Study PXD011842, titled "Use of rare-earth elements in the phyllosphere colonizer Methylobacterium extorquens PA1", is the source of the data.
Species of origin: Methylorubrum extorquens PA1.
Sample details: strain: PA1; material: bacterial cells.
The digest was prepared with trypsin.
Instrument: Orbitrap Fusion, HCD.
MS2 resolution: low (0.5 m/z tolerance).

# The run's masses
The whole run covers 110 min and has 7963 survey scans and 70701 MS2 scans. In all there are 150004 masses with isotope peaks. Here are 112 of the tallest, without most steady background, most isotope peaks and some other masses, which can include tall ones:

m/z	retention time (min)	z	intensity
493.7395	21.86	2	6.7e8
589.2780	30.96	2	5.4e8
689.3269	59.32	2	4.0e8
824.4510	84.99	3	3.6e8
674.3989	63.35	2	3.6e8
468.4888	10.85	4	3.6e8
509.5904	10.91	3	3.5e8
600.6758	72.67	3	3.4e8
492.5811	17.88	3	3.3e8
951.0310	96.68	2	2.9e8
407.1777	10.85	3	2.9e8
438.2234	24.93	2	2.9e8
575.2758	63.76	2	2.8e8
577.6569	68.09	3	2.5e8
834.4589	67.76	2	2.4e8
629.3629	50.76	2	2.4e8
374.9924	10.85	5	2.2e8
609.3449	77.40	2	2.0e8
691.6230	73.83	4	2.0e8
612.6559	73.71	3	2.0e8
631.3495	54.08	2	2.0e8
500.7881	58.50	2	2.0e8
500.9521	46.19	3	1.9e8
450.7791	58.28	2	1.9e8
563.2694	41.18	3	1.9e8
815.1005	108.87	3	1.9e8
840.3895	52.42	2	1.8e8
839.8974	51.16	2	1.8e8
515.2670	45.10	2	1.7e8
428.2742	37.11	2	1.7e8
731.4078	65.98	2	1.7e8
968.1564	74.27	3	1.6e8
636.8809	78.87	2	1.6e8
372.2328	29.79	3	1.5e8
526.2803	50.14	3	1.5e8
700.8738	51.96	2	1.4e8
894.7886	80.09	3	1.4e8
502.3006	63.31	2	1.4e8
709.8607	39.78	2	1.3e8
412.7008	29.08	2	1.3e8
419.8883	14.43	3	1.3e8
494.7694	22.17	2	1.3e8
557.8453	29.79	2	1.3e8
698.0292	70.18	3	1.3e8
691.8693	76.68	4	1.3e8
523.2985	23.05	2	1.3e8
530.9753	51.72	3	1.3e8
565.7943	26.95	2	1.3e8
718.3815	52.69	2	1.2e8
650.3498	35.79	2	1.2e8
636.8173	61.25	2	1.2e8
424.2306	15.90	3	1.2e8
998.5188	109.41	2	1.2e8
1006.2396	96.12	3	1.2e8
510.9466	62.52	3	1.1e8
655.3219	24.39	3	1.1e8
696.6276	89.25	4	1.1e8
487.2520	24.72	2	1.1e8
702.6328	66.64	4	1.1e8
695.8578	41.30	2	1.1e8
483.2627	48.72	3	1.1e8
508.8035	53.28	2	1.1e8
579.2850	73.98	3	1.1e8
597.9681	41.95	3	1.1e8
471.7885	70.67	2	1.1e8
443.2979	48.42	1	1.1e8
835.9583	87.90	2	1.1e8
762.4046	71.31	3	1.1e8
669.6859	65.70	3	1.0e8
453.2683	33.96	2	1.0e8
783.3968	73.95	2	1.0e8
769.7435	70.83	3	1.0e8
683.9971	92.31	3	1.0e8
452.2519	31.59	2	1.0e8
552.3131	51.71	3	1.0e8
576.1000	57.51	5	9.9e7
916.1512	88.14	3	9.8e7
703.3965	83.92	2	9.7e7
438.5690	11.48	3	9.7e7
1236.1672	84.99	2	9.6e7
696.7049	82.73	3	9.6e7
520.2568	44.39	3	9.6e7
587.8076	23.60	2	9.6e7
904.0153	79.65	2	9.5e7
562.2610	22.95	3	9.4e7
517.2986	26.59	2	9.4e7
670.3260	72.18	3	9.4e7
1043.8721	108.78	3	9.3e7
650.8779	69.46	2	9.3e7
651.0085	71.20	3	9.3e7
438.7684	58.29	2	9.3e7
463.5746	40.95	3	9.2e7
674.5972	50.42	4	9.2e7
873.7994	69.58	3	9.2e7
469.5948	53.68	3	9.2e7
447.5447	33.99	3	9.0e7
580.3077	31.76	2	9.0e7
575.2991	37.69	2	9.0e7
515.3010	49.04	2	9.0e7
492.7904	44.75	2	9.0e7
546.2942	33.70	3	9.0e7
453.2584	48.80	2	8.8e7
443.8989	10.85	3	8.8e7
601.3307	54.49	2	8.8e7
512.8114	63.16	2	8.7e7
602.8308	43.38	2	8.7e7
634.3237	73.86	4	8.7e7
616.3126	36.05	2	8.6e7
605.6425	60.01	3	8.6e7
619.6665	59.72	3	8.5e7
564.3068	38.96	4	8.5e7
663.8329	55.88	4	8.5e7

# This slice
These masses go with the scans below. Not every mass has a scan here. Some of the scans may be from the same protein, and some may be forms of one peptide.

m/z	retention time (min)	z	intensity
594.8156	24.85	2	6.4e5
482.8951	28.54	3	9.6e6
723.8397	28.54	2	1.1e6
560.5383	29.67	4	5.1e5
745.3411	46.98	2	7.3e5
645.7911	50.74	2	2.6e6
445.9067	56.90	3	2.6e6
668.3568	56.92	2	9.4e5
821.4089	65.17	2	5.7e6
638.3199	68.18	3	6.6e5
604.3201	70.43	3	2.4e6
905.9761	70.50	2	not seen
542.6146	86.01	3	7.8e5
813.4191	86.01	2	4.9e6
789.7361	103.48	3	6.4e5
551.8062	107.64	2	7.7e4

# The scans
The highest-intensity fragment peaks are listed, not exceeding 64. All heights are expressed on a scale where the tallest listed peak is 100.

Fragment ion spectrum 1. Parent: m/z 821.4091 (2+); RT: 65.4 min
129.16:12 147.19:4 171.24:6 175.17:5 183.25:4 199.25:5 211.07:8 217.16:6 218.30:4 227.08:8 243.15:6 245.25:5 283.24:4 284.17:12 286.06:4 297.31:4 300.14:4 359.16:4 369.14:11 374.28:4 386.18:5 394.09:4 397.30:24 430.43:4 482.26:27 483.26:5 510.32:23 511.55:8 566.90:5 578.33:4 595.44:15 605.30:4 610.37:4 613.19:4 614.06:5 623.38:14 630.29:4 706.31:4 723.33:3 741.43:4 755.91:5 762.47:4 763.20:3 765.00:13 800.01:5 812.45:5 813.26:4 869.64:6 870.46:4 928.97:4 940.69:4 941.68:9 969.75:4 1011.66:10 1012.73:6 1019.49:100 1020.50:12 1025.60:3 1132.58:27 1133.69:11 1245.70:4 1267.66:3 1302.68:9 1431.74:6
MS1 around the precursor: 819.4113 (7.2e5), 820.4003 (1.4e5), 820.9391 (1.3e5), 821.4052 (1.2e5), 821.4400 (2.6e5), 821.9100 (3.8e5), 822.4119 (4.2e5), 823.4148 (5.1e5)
Sequence: LPEGILPC[Carbamidomethyl]C[Carbamidomethyl]DVVNR (firm)
From: Dehydrogenase (BK022_18175, A0A1S1P2Q2, Methylorubrum extorquens)
Fragment annotation: y1 175.17, a2 183.25, b2 211.07, a4 369.14, b4 397.30, a5 482.26, b5 510.32, y9 2+ 566.90, a6 595.44, b6 623.38, y6 762.47, y13 2+ 765.00, p-H2O 2+ 812.45, y8 1019.49, y8 isotope 1020.50, y9 1132.58, y9 isotope 1133.69, y10 1245.70, y11 1302.68, y12 1431.74

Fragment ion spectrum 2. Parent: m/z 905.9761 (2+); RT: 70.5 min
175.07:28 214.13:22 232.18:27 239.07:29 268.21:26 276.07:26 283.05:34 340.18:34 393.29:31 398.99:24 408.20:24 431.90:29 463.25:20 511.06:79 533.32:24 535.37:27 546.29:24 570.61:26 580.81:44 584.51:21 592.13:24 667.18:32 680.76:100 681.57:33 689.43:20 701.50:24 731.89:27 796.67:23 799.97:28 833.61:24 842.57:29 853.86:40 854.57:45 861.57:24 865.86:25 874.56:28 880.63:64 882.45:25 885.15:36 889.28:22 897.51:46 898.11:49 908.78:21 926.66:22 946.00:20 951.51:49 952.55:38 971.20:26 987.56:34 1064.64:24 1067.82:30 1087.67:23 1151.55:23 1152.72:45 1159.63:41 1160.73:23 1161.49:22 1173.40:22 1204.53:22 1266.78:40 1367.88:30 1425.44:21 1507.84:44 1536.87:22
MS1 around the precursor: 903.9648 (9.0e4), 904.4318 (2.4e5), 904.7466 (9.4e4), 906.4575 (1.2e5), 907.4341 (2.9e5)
Sequence: GKATSTNSIASIFAWTR (firm)
From: Isocitrate dehydrogenase [NADP] (icd, A0A1S1P833, Methylorubrum extorquens)
Fragment annotation: y1 175.07, y2 276.07, b4-H2O 340.18, y4 533.32, b6 546.29, y5 680.76, y5 isotope 681.57, b9-H2O 842.57, y7 880.63, y8 951.51, y9 1064.64, y10 1151.55, y14-H2O 1536.87

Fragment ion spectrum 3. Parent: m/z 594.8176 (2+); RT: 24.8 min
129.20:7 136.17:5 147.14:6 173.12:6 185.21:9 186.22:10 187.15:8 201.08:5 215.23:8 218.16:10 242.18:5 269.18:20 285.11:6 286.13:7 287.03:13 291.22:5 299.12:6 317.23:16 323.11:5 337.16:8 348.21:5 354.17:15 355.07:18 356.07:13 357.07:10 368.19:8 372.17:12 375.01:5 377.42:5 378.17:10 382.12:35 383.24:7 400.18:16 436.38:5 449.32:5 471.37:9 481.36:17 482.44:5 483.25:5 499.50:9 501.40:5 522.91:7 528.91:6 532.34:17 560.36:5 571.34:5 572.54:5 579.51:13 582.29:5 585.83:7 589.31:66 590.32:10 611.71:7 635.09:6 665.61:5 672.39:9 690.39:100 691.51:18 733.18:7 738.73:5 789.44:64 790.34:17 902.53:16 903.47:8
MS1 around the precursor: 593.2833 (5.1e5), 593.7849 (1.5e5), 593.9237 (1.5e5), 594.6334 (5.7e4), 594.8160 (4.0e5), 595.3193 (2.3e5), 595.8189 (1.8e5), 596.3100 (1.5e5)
Sequence: GGATLVTGPSGSGK (firm)
From: Putative ABC transporter, fused permease and ATPase components, putative membrane protein (TK0001_0830, A0A2N9AJM4, Methylorubrum extorquens)
Fragment annotation: y1-H2O 129.20, y1 147.14, b3 186.22, b4-H2O 269.18, b4 287.03, y3 291.22, y4 348.21, a5 372.17, b5-H2O 382.12, b5 400.18, a6 471.37, b6-H2O 481.36, b6-H2O isotope 482.44, y6 532.34, y7-H2O 571.34, b7-H2O 582.29, p-H2O 2+ 585.83, y7 589.31, y7 isotope 590.32, y8-H2O 672.39, y8 690.39, y8 isotope 691.51, y9 789.44, y9 isotope 790.34, y10 902.53, y10 isotope 903.47

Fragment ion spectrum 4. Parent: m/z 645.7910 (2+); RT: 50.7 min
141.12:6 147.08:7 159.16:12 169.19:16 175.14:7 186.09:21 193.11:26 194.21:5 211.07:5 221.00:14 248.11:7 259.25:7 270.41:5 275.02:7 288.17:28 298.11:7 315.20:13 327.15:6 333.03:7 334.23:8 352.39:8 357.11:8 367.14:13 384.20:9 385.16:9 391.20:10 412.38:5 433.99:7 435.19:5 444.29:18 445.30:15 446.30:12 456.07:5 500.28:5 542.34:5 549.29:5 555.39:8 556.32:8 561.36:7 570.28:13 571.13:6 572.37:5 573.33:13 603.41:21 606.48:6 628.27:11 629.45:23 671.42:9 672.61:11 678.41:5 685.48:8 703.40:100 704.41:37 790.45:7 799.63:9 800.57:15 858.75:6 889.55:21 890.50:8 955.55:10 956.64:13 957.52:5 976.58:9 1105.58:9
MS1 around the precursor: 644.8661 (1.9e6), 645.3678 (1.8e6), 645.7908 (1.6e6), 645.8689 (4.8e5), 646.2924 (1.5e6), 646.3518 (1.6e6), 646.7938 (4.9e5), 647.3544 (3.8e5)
Sequence: ANESWPGDTWK (firm)
From: Dehydrogenase (BK022_18175, A0A1S1P2Q2, Methylorubrum extorquens)
Fragment annotation: y1 147.08, immonium W 159.16, b2-NH3 169.19, b2 186.09, b3-NH3 298.11, b3 315.20, y6 2+ 352.39, b4-H2O 384.20, b4-NH3 385.16, y4 549.29, b5-H2O 570.28, y5 606.48, b6 or y6-H2O 685.48, y6 703.40, y6 isotope 704.41, y7 889.55, y7 isotope 890.50, y8 976.58, y9 1105.58

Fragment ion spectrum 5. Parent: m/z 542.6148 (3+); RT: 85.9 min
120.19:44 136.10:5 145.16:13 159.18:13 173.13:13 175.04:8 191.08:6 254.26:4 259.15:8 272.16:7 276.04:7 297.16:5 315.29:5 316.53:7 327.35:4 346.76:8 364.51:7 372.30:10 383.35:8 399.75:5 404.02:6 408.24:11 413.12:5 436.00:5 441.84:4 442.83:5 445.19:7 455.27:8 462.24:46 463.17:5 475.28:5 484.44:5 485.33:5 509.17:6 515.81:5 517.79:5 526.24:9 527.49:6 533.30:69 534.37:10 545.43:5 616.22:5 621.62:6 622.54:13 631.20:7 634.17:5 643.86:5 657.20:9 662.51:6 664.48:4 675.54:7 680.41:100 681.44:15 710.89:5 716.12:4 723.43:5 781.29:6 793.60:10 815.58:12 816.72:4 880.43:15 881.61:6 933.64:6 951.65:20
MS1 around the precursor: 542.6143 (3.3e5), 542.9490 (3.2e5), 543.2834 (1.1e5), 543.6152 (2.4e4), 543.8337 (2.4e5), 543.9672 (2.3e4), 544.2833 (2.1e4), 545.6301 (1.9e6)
Compared with scan 2, this peptide measures about 185.12 Da lighter. The peaks in common include scan 2's y1, y4, y5, y7 and y8.
Sequence: ATSTNSIASIFAWTR (firm)
From: Isocitrate dehydrogenase [NADP] (icd, A0A1S1P833, Methylorubrum extorquens)
Fragment annotation: immonium F 120.19, a2 145.16, immonium W 159.18, b2 173.13, y1 175.04, y2-NH3 259.15, b9-H2O 2+ 408.24, y3 462.24, y3 isotope 463.17, b5 475.28, y4 533.30, y4 isotope 534.37, y5 680.41, y5 isotope 681.44, y6 793.60, y7 880.43, y7 isotope 881.61, y8 951.65

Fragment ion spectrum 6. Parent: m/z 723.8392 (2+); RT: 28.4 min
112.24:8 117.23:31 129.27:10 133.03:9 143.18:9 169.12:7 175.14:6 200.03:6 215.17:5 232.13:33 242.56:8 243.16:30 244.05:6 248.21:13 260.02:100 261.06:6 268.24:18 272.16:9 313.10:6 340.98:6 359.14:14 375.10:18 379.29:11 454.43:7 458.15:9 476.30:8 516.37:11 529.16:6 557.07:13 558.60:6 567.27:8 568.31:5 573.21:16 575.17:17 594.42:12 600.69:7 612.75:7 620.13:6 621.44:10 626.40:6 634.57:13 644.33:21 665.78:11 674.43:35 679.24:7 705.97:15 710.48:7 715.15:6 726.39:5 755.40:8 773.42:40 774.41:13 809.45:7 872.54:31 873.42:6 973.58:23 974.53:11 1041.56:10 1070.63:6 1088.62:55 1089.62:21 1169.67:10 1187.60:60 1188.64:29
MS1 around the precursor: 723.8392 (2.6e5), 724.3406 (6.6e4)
Sequence: VC[Carbamidomethyl]VDTVEAGHMTK (firm)
From: Isocitrate dehydrogenase [NADP] (icd, A0A1S1P833, Methylorubrum extorquens)
Fragment annotation: y1-H2O 129.27, a2 232.13, y2 248.21, b2 260.02, b3 359.14, y3 379.29, y4 516.37, y5 573.21, b5 575.17, y11 2+ 594.42, y6-H2O 626.40, y6 644.33, b6 or y12 2+ 674.43, y7-H2O 755.40, y7 773.42, y7 isotope 774.41, y8 872.54, y8 isotope 873.42, y9 973.58, y9 isotope 974.53, y10-H2O 1070.63, y10 1088.62, y10 isotope 1089.62, y11-H2O 1169.67, y11 1187.60, y11 isotope 1188.64

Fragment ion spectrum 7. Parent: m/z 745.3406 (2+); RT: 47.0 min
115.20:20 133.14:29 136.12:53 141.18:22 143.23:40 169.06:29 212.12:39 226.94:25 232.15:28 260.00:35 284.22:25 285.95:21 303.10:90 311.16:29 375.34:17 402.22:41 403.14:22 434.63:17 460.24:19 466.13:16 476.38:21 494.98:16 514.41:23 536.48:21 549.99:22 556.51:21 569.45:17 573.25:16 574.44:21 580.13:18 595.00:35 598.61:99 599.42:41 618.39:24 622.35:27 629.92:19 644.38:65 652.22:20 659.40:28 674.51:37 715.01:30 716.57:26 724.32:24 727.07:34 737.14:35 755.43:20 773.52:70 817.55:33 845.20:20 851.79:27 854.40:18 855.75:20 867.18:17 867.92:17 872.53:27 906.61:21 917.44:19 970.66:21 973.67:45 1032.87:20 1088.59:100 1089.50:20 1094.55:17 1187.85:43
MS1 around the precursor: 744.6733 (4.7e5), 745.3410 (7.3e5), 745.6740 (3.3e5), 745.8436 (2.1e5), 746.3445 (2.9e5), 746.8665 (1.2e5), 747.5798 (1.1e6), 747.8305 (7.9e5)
Relative to scan 6, the neutral mass is about 43.00 Da heavier. Recurring here: scan 6's y5, y6, y7, y8, y9, y10 and y11. Moved by the same mass: scan 6's b2 to 303.10, b3 to 402.22, b5 to 618.39.
Sequence: [Carbamyl]-VC[Carbamidomethyl]VDTVEAGHMTK (good)
From: Isocitrate dehydrogenase [NADP] (icd, A0A1S1P833, Methylorubrum extorquens)
Fragment annotation: a1 115.20, b1 143.23, b2 303.10, b3 402.22, b10 2+ or y5-NH3 556.51, y5 573.25, b5 618.39, y6 644.38, y12 2+ 674.51, y7-H2O 755.43, y7 773.52, y8 872.53, b8 917.44, y9 973.67, y10 1088.59, y10 isotope 1089.50, y11 1187.85

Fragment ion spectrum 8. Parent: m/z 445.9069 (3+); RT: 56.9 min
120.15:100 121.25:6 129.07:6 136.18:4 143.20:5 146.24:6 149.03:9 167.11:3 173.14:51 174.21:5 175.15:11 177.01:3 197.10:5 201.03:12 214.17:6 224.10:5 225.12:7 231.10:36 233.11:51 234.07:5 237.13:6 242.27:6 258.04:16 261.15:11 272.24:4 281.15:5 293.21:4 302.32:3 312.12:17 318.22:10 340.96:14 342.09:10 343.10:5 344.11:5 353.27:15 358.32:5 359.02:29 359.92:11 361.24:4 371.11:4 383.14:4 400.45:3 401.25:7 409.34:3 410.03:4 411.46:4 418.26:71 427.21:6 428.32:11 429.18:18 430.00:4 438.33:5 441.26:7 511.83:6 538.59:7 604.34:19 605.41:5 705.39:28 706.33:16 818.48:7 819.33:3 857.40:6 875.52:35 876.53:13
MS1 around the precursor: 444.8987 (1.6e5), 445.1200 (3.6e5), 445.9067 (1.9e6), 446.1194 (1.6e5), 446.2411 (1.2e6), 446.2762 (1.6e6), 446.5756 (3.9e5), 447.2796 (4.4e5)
Sequence: FLSLGLTYEHR (firm)
From: Isocitrate dehydrogenase [NADP] (icd, A0A1S1P833, Methylorubrum extorquens)
Fragment annotation: immonium F 120.15, immonium Y 136.18, y1 175.15, b4 2+ 231.10, a2 233.11, b2 261.15, y2 312.12, y5 2+ 353.27, y7 2+ 438.33, y3 441.26, y4 604.34, y4 isotope 605.41, y5 705.39, y5 isotope 706.33, y6 818.48, y6 isotope 819.33, y7 875.52, y7 isotope 876.53

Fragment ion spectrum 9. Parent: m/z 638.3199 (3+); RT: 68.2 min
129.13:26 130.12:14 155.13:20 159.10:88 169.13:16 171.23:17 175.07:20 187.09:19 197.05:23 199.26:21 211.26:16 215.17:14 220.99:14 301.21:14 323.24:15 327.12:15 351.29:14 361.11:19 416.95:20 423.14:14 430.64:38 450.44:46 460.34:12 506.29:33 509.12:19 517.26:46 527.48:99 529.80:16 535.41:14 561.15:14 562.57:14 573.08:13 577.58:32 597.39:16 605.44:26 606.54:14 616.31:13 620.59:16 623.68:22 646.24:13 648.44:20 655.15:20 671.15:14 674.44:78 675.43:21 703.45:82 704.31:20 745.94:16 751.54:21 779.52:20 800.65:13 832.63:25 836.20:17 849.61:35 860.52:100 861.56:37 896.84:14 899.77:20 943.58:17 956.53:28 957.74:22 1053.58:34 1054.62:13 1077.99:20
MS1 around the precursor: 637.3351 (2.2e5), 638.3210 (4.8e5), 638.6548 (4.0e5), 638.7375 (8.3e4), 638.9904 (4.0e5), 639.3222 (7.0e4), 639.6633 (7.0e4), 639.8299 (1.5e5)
Sequence: FRSDPAWPGPVWGVGER (firm)
From: HIT family protein (BK022_27640, A0A1S1NLQ6, Methylorubrum extorquens)
Fragment annotation: immonium W 159.10, y1 175.07, y3 361.11, b7 2+ 430.64, y8 2+ 450.44, y4 460.34, b4 506.29, y5 517.26, y10 2+ 527.48, y11 2+ 620.59, b6 674.44, b6 isotope 675.43, y6 703.45, y6 isotope 704.31, b7 860.52, b7 isotope 861.56, y9 956.53, y10 1053.58, y10 isotope 1054.62

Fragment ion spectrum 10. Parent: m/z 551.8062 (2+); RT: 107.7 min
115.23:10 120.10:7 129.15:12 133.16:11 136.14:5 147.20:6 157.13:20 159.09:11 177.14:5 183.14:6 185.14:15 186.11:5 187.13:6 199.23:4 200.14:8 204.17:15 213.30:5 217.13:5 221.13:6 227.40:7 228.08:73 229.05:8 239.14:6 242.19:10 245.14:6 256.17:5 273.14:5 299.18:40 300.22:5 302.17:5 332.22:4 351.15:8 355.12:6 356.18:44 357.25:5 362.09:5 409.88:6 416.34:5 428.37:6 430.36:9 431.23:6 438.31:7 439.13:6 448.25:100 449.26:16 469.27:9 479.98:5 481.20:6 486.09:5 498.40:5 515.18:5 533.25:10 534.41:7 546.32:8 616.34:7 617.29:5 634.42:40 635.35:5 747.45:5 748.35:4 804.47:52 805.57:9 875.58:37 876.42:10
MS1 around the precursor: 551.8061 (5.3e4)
Sequence: [Carbamyl]-AIAGIWPFGK (good)
From: Putative ABC transporter, fused permease and ATPase components, putative membrane protein (TK0001_0830, A0A2N9AJM4, Methylorubrum extorquens)
Fragment annotation: b1 115.23, immonium F 120.10, y1-H2O 129.15, y1 147.20, immonium W 159.09, y2-NH3 187.13, a2 200.14, y2 204.17, b2 228.08, b3 299.18, y3 351.15, b4 356.18, b4 isotope 357.25, y8 2+ 438.31, y4 448.25, y4 isotope 449.26, b5 469.27, y5-H2O 616.34, y5 634.42, y5 isotope 635.35, y6 747.45, y7 804.47, y7 isotope 805.57, y8 875.58, y8 isotope 876.42

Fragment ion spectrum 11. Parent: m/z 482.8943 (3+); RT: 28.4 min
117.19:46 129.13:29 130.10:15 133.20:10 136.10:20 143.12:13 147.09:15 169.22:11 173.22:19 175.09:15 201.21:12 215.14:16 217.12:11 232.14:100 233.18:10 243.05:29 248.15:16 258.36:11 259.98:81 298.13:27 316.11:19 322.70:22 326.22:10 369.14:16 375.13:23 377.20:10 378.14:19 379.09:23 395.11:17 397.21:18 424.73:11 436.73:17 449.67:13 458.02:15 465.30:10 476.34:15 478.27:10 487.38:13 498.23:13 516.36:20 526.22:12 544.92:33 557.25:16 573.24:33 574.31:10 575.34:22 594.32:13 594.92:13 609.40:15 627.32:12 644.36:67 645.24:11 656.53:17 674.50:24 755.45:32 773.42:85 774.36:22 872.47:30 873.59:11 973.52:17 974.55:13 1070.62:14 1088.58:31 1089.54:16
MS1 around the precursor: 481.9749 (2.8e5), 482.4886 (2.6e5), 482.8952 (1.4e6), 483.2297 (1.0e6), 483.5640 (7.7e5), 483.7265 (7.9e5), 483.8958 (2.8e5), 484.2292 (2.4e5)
Same neutral mass as scan 6, in a different charge state and at about the same time. Recurring here: that scan's y4, y5, y6, y7, y8, y9, y10 and y11 2+.
Sequence: VC[Carbamidomethyl]VDTVEAGHMTK (firm)
From: Isocitrate dehydrogenase [NADP] (icd, A0A1S1P833, Methylorubrum extorquens)
Fragment annotation: y1-H2O 129.13, y1 147.09, a2 232.14, y2 248.15, y6 2+ 322.70, y8 2+ 436.73, y9 2+ 487.38, y4 516.36, y10 2+ 544.92, b5-H2O 557.25, y5 573.24, y5 isotope 574.31, b5 575.34, y11 2+ 594.32, y6-NH3 627.32, y6 644.36, y6 isotope 645.24, y12 2+ or b6 674.50, y7 773.42, y7 isotope 774.36, y8 872.47, y8 isotope 873.59, y9 973.52, y9 isotope 974.55, y10 1088.58, y10 isotope 1089.54

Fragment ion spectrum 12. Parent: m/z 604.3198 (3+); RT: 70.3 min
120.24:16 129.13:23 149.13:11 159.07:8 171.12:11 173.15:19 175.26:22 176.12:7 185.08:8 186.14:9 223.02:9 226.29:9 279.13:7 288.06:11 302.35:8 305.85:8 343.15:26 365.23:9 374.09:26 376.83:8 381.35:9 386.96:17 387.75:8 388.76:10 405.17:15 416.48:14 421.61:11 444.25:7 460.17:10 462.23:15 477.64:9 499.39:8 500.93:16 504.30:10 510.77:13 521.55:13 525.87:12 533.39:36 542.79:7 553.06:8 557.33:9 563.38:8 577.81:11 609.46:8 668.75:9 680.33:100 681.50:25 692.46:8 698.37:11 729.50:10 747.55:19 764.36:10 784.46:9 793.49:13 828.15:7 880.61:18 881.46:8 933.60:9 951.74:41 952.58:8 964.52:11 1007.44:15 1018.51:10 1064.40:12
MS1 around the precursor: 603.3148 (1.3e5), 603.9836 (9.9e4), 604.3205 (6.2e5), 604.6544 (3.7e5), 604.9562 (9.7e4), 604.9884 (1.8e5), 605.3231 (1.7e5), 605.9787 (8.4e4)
Same neutral mass as scan 2, at another charge and at about the same time. The peaks in common include scan 2's y1, y4, y5, y7 and y8.
Sequence: GKATSTNSIASIFAWTR (firm)
From: Isocitrate dehydrogenase [NADP] (icd, A0A1S1P833, Methylorubrum extorquens)
Fragment annotation: immonium F 120.24, b3 2+ 129.13, immonium W 159.07, y1 175.26, b2 186.14, y3-H2O 444.25, y3 462.23, b11-H2O 2+ 500.93, y4 533.39, y5 680.33, y5 isotope 681.50, b8-H2O 729.50, b8 747.55, y6 793.49, y7 880.61, y7 isotope 881.46, y8 951.74, y8 isotope 952.58, b11 1018.51

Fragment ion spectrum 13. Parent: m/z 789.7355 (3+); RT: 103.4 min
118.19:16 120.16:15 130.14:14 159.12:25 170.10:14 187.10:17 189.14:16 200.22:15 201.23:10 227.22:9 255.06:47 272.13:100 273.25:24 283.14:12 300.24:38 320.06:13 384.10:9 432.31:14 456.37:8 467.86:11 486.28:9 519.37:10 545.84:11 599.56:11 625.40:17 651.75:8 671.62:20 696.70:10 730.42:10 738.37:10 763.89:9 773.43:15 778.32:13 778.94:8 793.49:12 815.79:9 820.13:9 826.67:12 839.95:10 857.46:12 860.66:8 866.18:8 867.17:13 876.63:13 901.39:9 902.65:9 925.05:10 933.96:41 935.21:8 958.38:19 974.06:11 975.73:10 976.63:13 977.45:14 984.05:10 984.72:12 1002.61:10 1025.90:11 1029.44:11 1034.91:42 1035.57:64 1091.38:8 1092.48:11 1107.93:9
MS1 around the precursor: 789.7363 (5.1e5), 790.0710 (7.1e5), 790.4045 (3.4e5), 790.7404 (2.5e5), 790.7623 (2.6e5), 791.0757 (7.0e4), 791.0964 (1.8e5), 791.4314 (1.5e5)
Sequence: WLTTN[Deamidated]GFLDKVDENLKTAMAV (tentative); WLTTNGFLDKVDEN[Deamidated]LKTAMAV (speculative)
From: Isocitrate dehydrogenase [NADP] (icd, A0A1S1P833, Methylorubrum extorquens), if the peptide is right
Fragment annotation (best match): y1 118.19, immonium F 120.16, immonium W 159.12, y2 189.14, a2 272.13, b2 300.24, b12 2+ 696.70, y17 2+ 933.96, y9 976.63, y18 2+ 984.05, y19 2+ 1034.91, y20 2+ 1091.38

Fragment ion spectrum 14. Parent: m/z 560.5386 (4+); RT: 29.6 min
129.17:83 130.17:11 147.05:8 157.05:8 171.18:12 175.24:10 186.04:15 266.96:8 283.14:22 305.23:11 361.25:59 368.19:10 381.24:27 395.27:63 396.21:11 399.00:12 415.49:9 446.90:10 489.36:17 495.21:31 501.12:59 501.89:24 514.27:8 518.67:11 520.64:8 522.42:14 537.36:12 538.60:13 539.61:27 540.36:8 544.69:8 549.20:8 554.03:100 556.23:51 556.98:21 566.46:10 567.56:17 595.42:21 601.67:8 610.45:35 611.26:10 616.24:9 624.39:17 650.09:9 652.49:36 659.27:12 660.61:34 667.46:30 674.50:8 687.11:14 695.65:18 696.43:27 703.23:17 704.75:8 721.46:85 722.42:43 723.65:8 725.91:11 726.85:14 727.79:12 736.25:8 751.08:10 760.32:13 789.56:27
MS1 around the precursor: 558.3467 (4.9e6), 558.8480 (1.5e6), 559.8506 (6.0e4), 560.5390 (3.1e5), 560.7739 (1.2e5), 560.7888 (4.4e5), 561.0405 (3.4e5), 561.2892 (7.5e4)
Sequence: RPVIEGHMGELNGKPSTMTGK (firm)
From: Dehydrogenase (BK022_18175, A0A1S1P2Q2, Methylorubrum extorquens)
Fragment annotation: a1 or y1-H2O 129.17, y1 147.05, y3 305.23, y7 2+ 361.25, b7 2+ 395.27, b9 2+ 489.36, y5 537.36, b10 2+ 554.03, p-H2O 4+ 556.23, y11 2+ 567.56, b5 595.42, b11 2+ 610.45, y6 624.39, b6 652.49, y13 2+ 660.61, b12 2+ 667.46, b13-H2O 2+ 687.11, y7 721.46, y7 isotope 722.42, y14 2+ 725.91, b14-H2O 2+ 751.08, b7 789.56

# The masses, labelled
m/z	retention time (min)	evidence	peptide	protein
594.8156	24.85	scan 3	GGATLVTGPSGSGK	Putative ABC transporter, fused permease and ATPase components, putative membrane protein (A0A2N9AJM4)
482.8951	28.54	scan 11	VC[Carbamidomethyl]VDTVEAGHMTK	icd
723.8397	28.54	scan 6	VC[Carbamidomethyl]VDTVEAGHMTK	icd
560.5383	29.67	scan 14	RPVIEGHMGELNGKPSTMTGK	Dehydrogenase (A0A1S1P2Q2)
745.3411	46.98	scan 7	[Carbamyl]-VC[Carbamidomethyl]VDTVEAGHMTK	icd
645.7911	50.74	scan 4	ANESWPGDTWK	Dehydrogenase (A0A1S1P2Q2)
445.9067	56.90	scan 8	FLSLGLTYEHR	icd
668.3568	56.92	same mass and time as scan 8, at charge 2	FLSLGLTYEHR	icd
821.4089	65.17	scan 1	LPEGILPC[Carbamidomethyl]C[Carbamidomethyl]DVVNR	Dehydrogenase (A0A1S1P2Q2)
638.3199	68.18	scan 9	FRSDPAWPGPVWGVGER	HIT family protein (A0A1S1NLQ6)
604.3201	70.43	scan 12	GKATSTNSIASIFAWTR	icd
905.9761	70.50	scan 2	GKATSTNSIASIFAWTR	icd
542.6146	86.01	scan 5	ATSTNSIASIFAWTR	icd
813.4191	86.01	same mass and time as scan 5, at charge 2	ATSTNSIASIFAWTR	icd
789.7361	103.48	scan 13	WLTTN[Deamidated]GFLDKVDENLKTAMAV (only a guess)	icd, if the peptide is right
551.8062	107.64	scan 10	[Carbamyl]-AIAGIWPFGK	Putative ABC transporter, fused permease and ATPase components, putative membrane protein (A0A2N9AJM4)

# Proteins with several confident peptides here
- Scans 1, 4 and 14: 3 peptides of Dehydrogenase (BK022_18175, A0A1S1P2Q2, Methylorubrum extorquens). These scans cover residues 123-136 and 219-250 of its 587 residues.
- Scans 2, 5, 6, 7, 8, 11 and 12: 4 peptides of Isocitrate dehydrogenase [NADP] (icd, A0A1S1P833, Methylorubrum extorquens). These scans cover residues 237-247, 320-336 and 360-372 of its 404 residues. Scan 13 may belong here too.
- Scans 3 and 10: 2 peptides of Putative ABC transporter, fused permease and ATPase components, putative membrane protein (TK0001_0830, A0A2N9AJM4, Methylorubrum extorquens). These scans cover residues 517-530 and 536-545 of its 704 residues.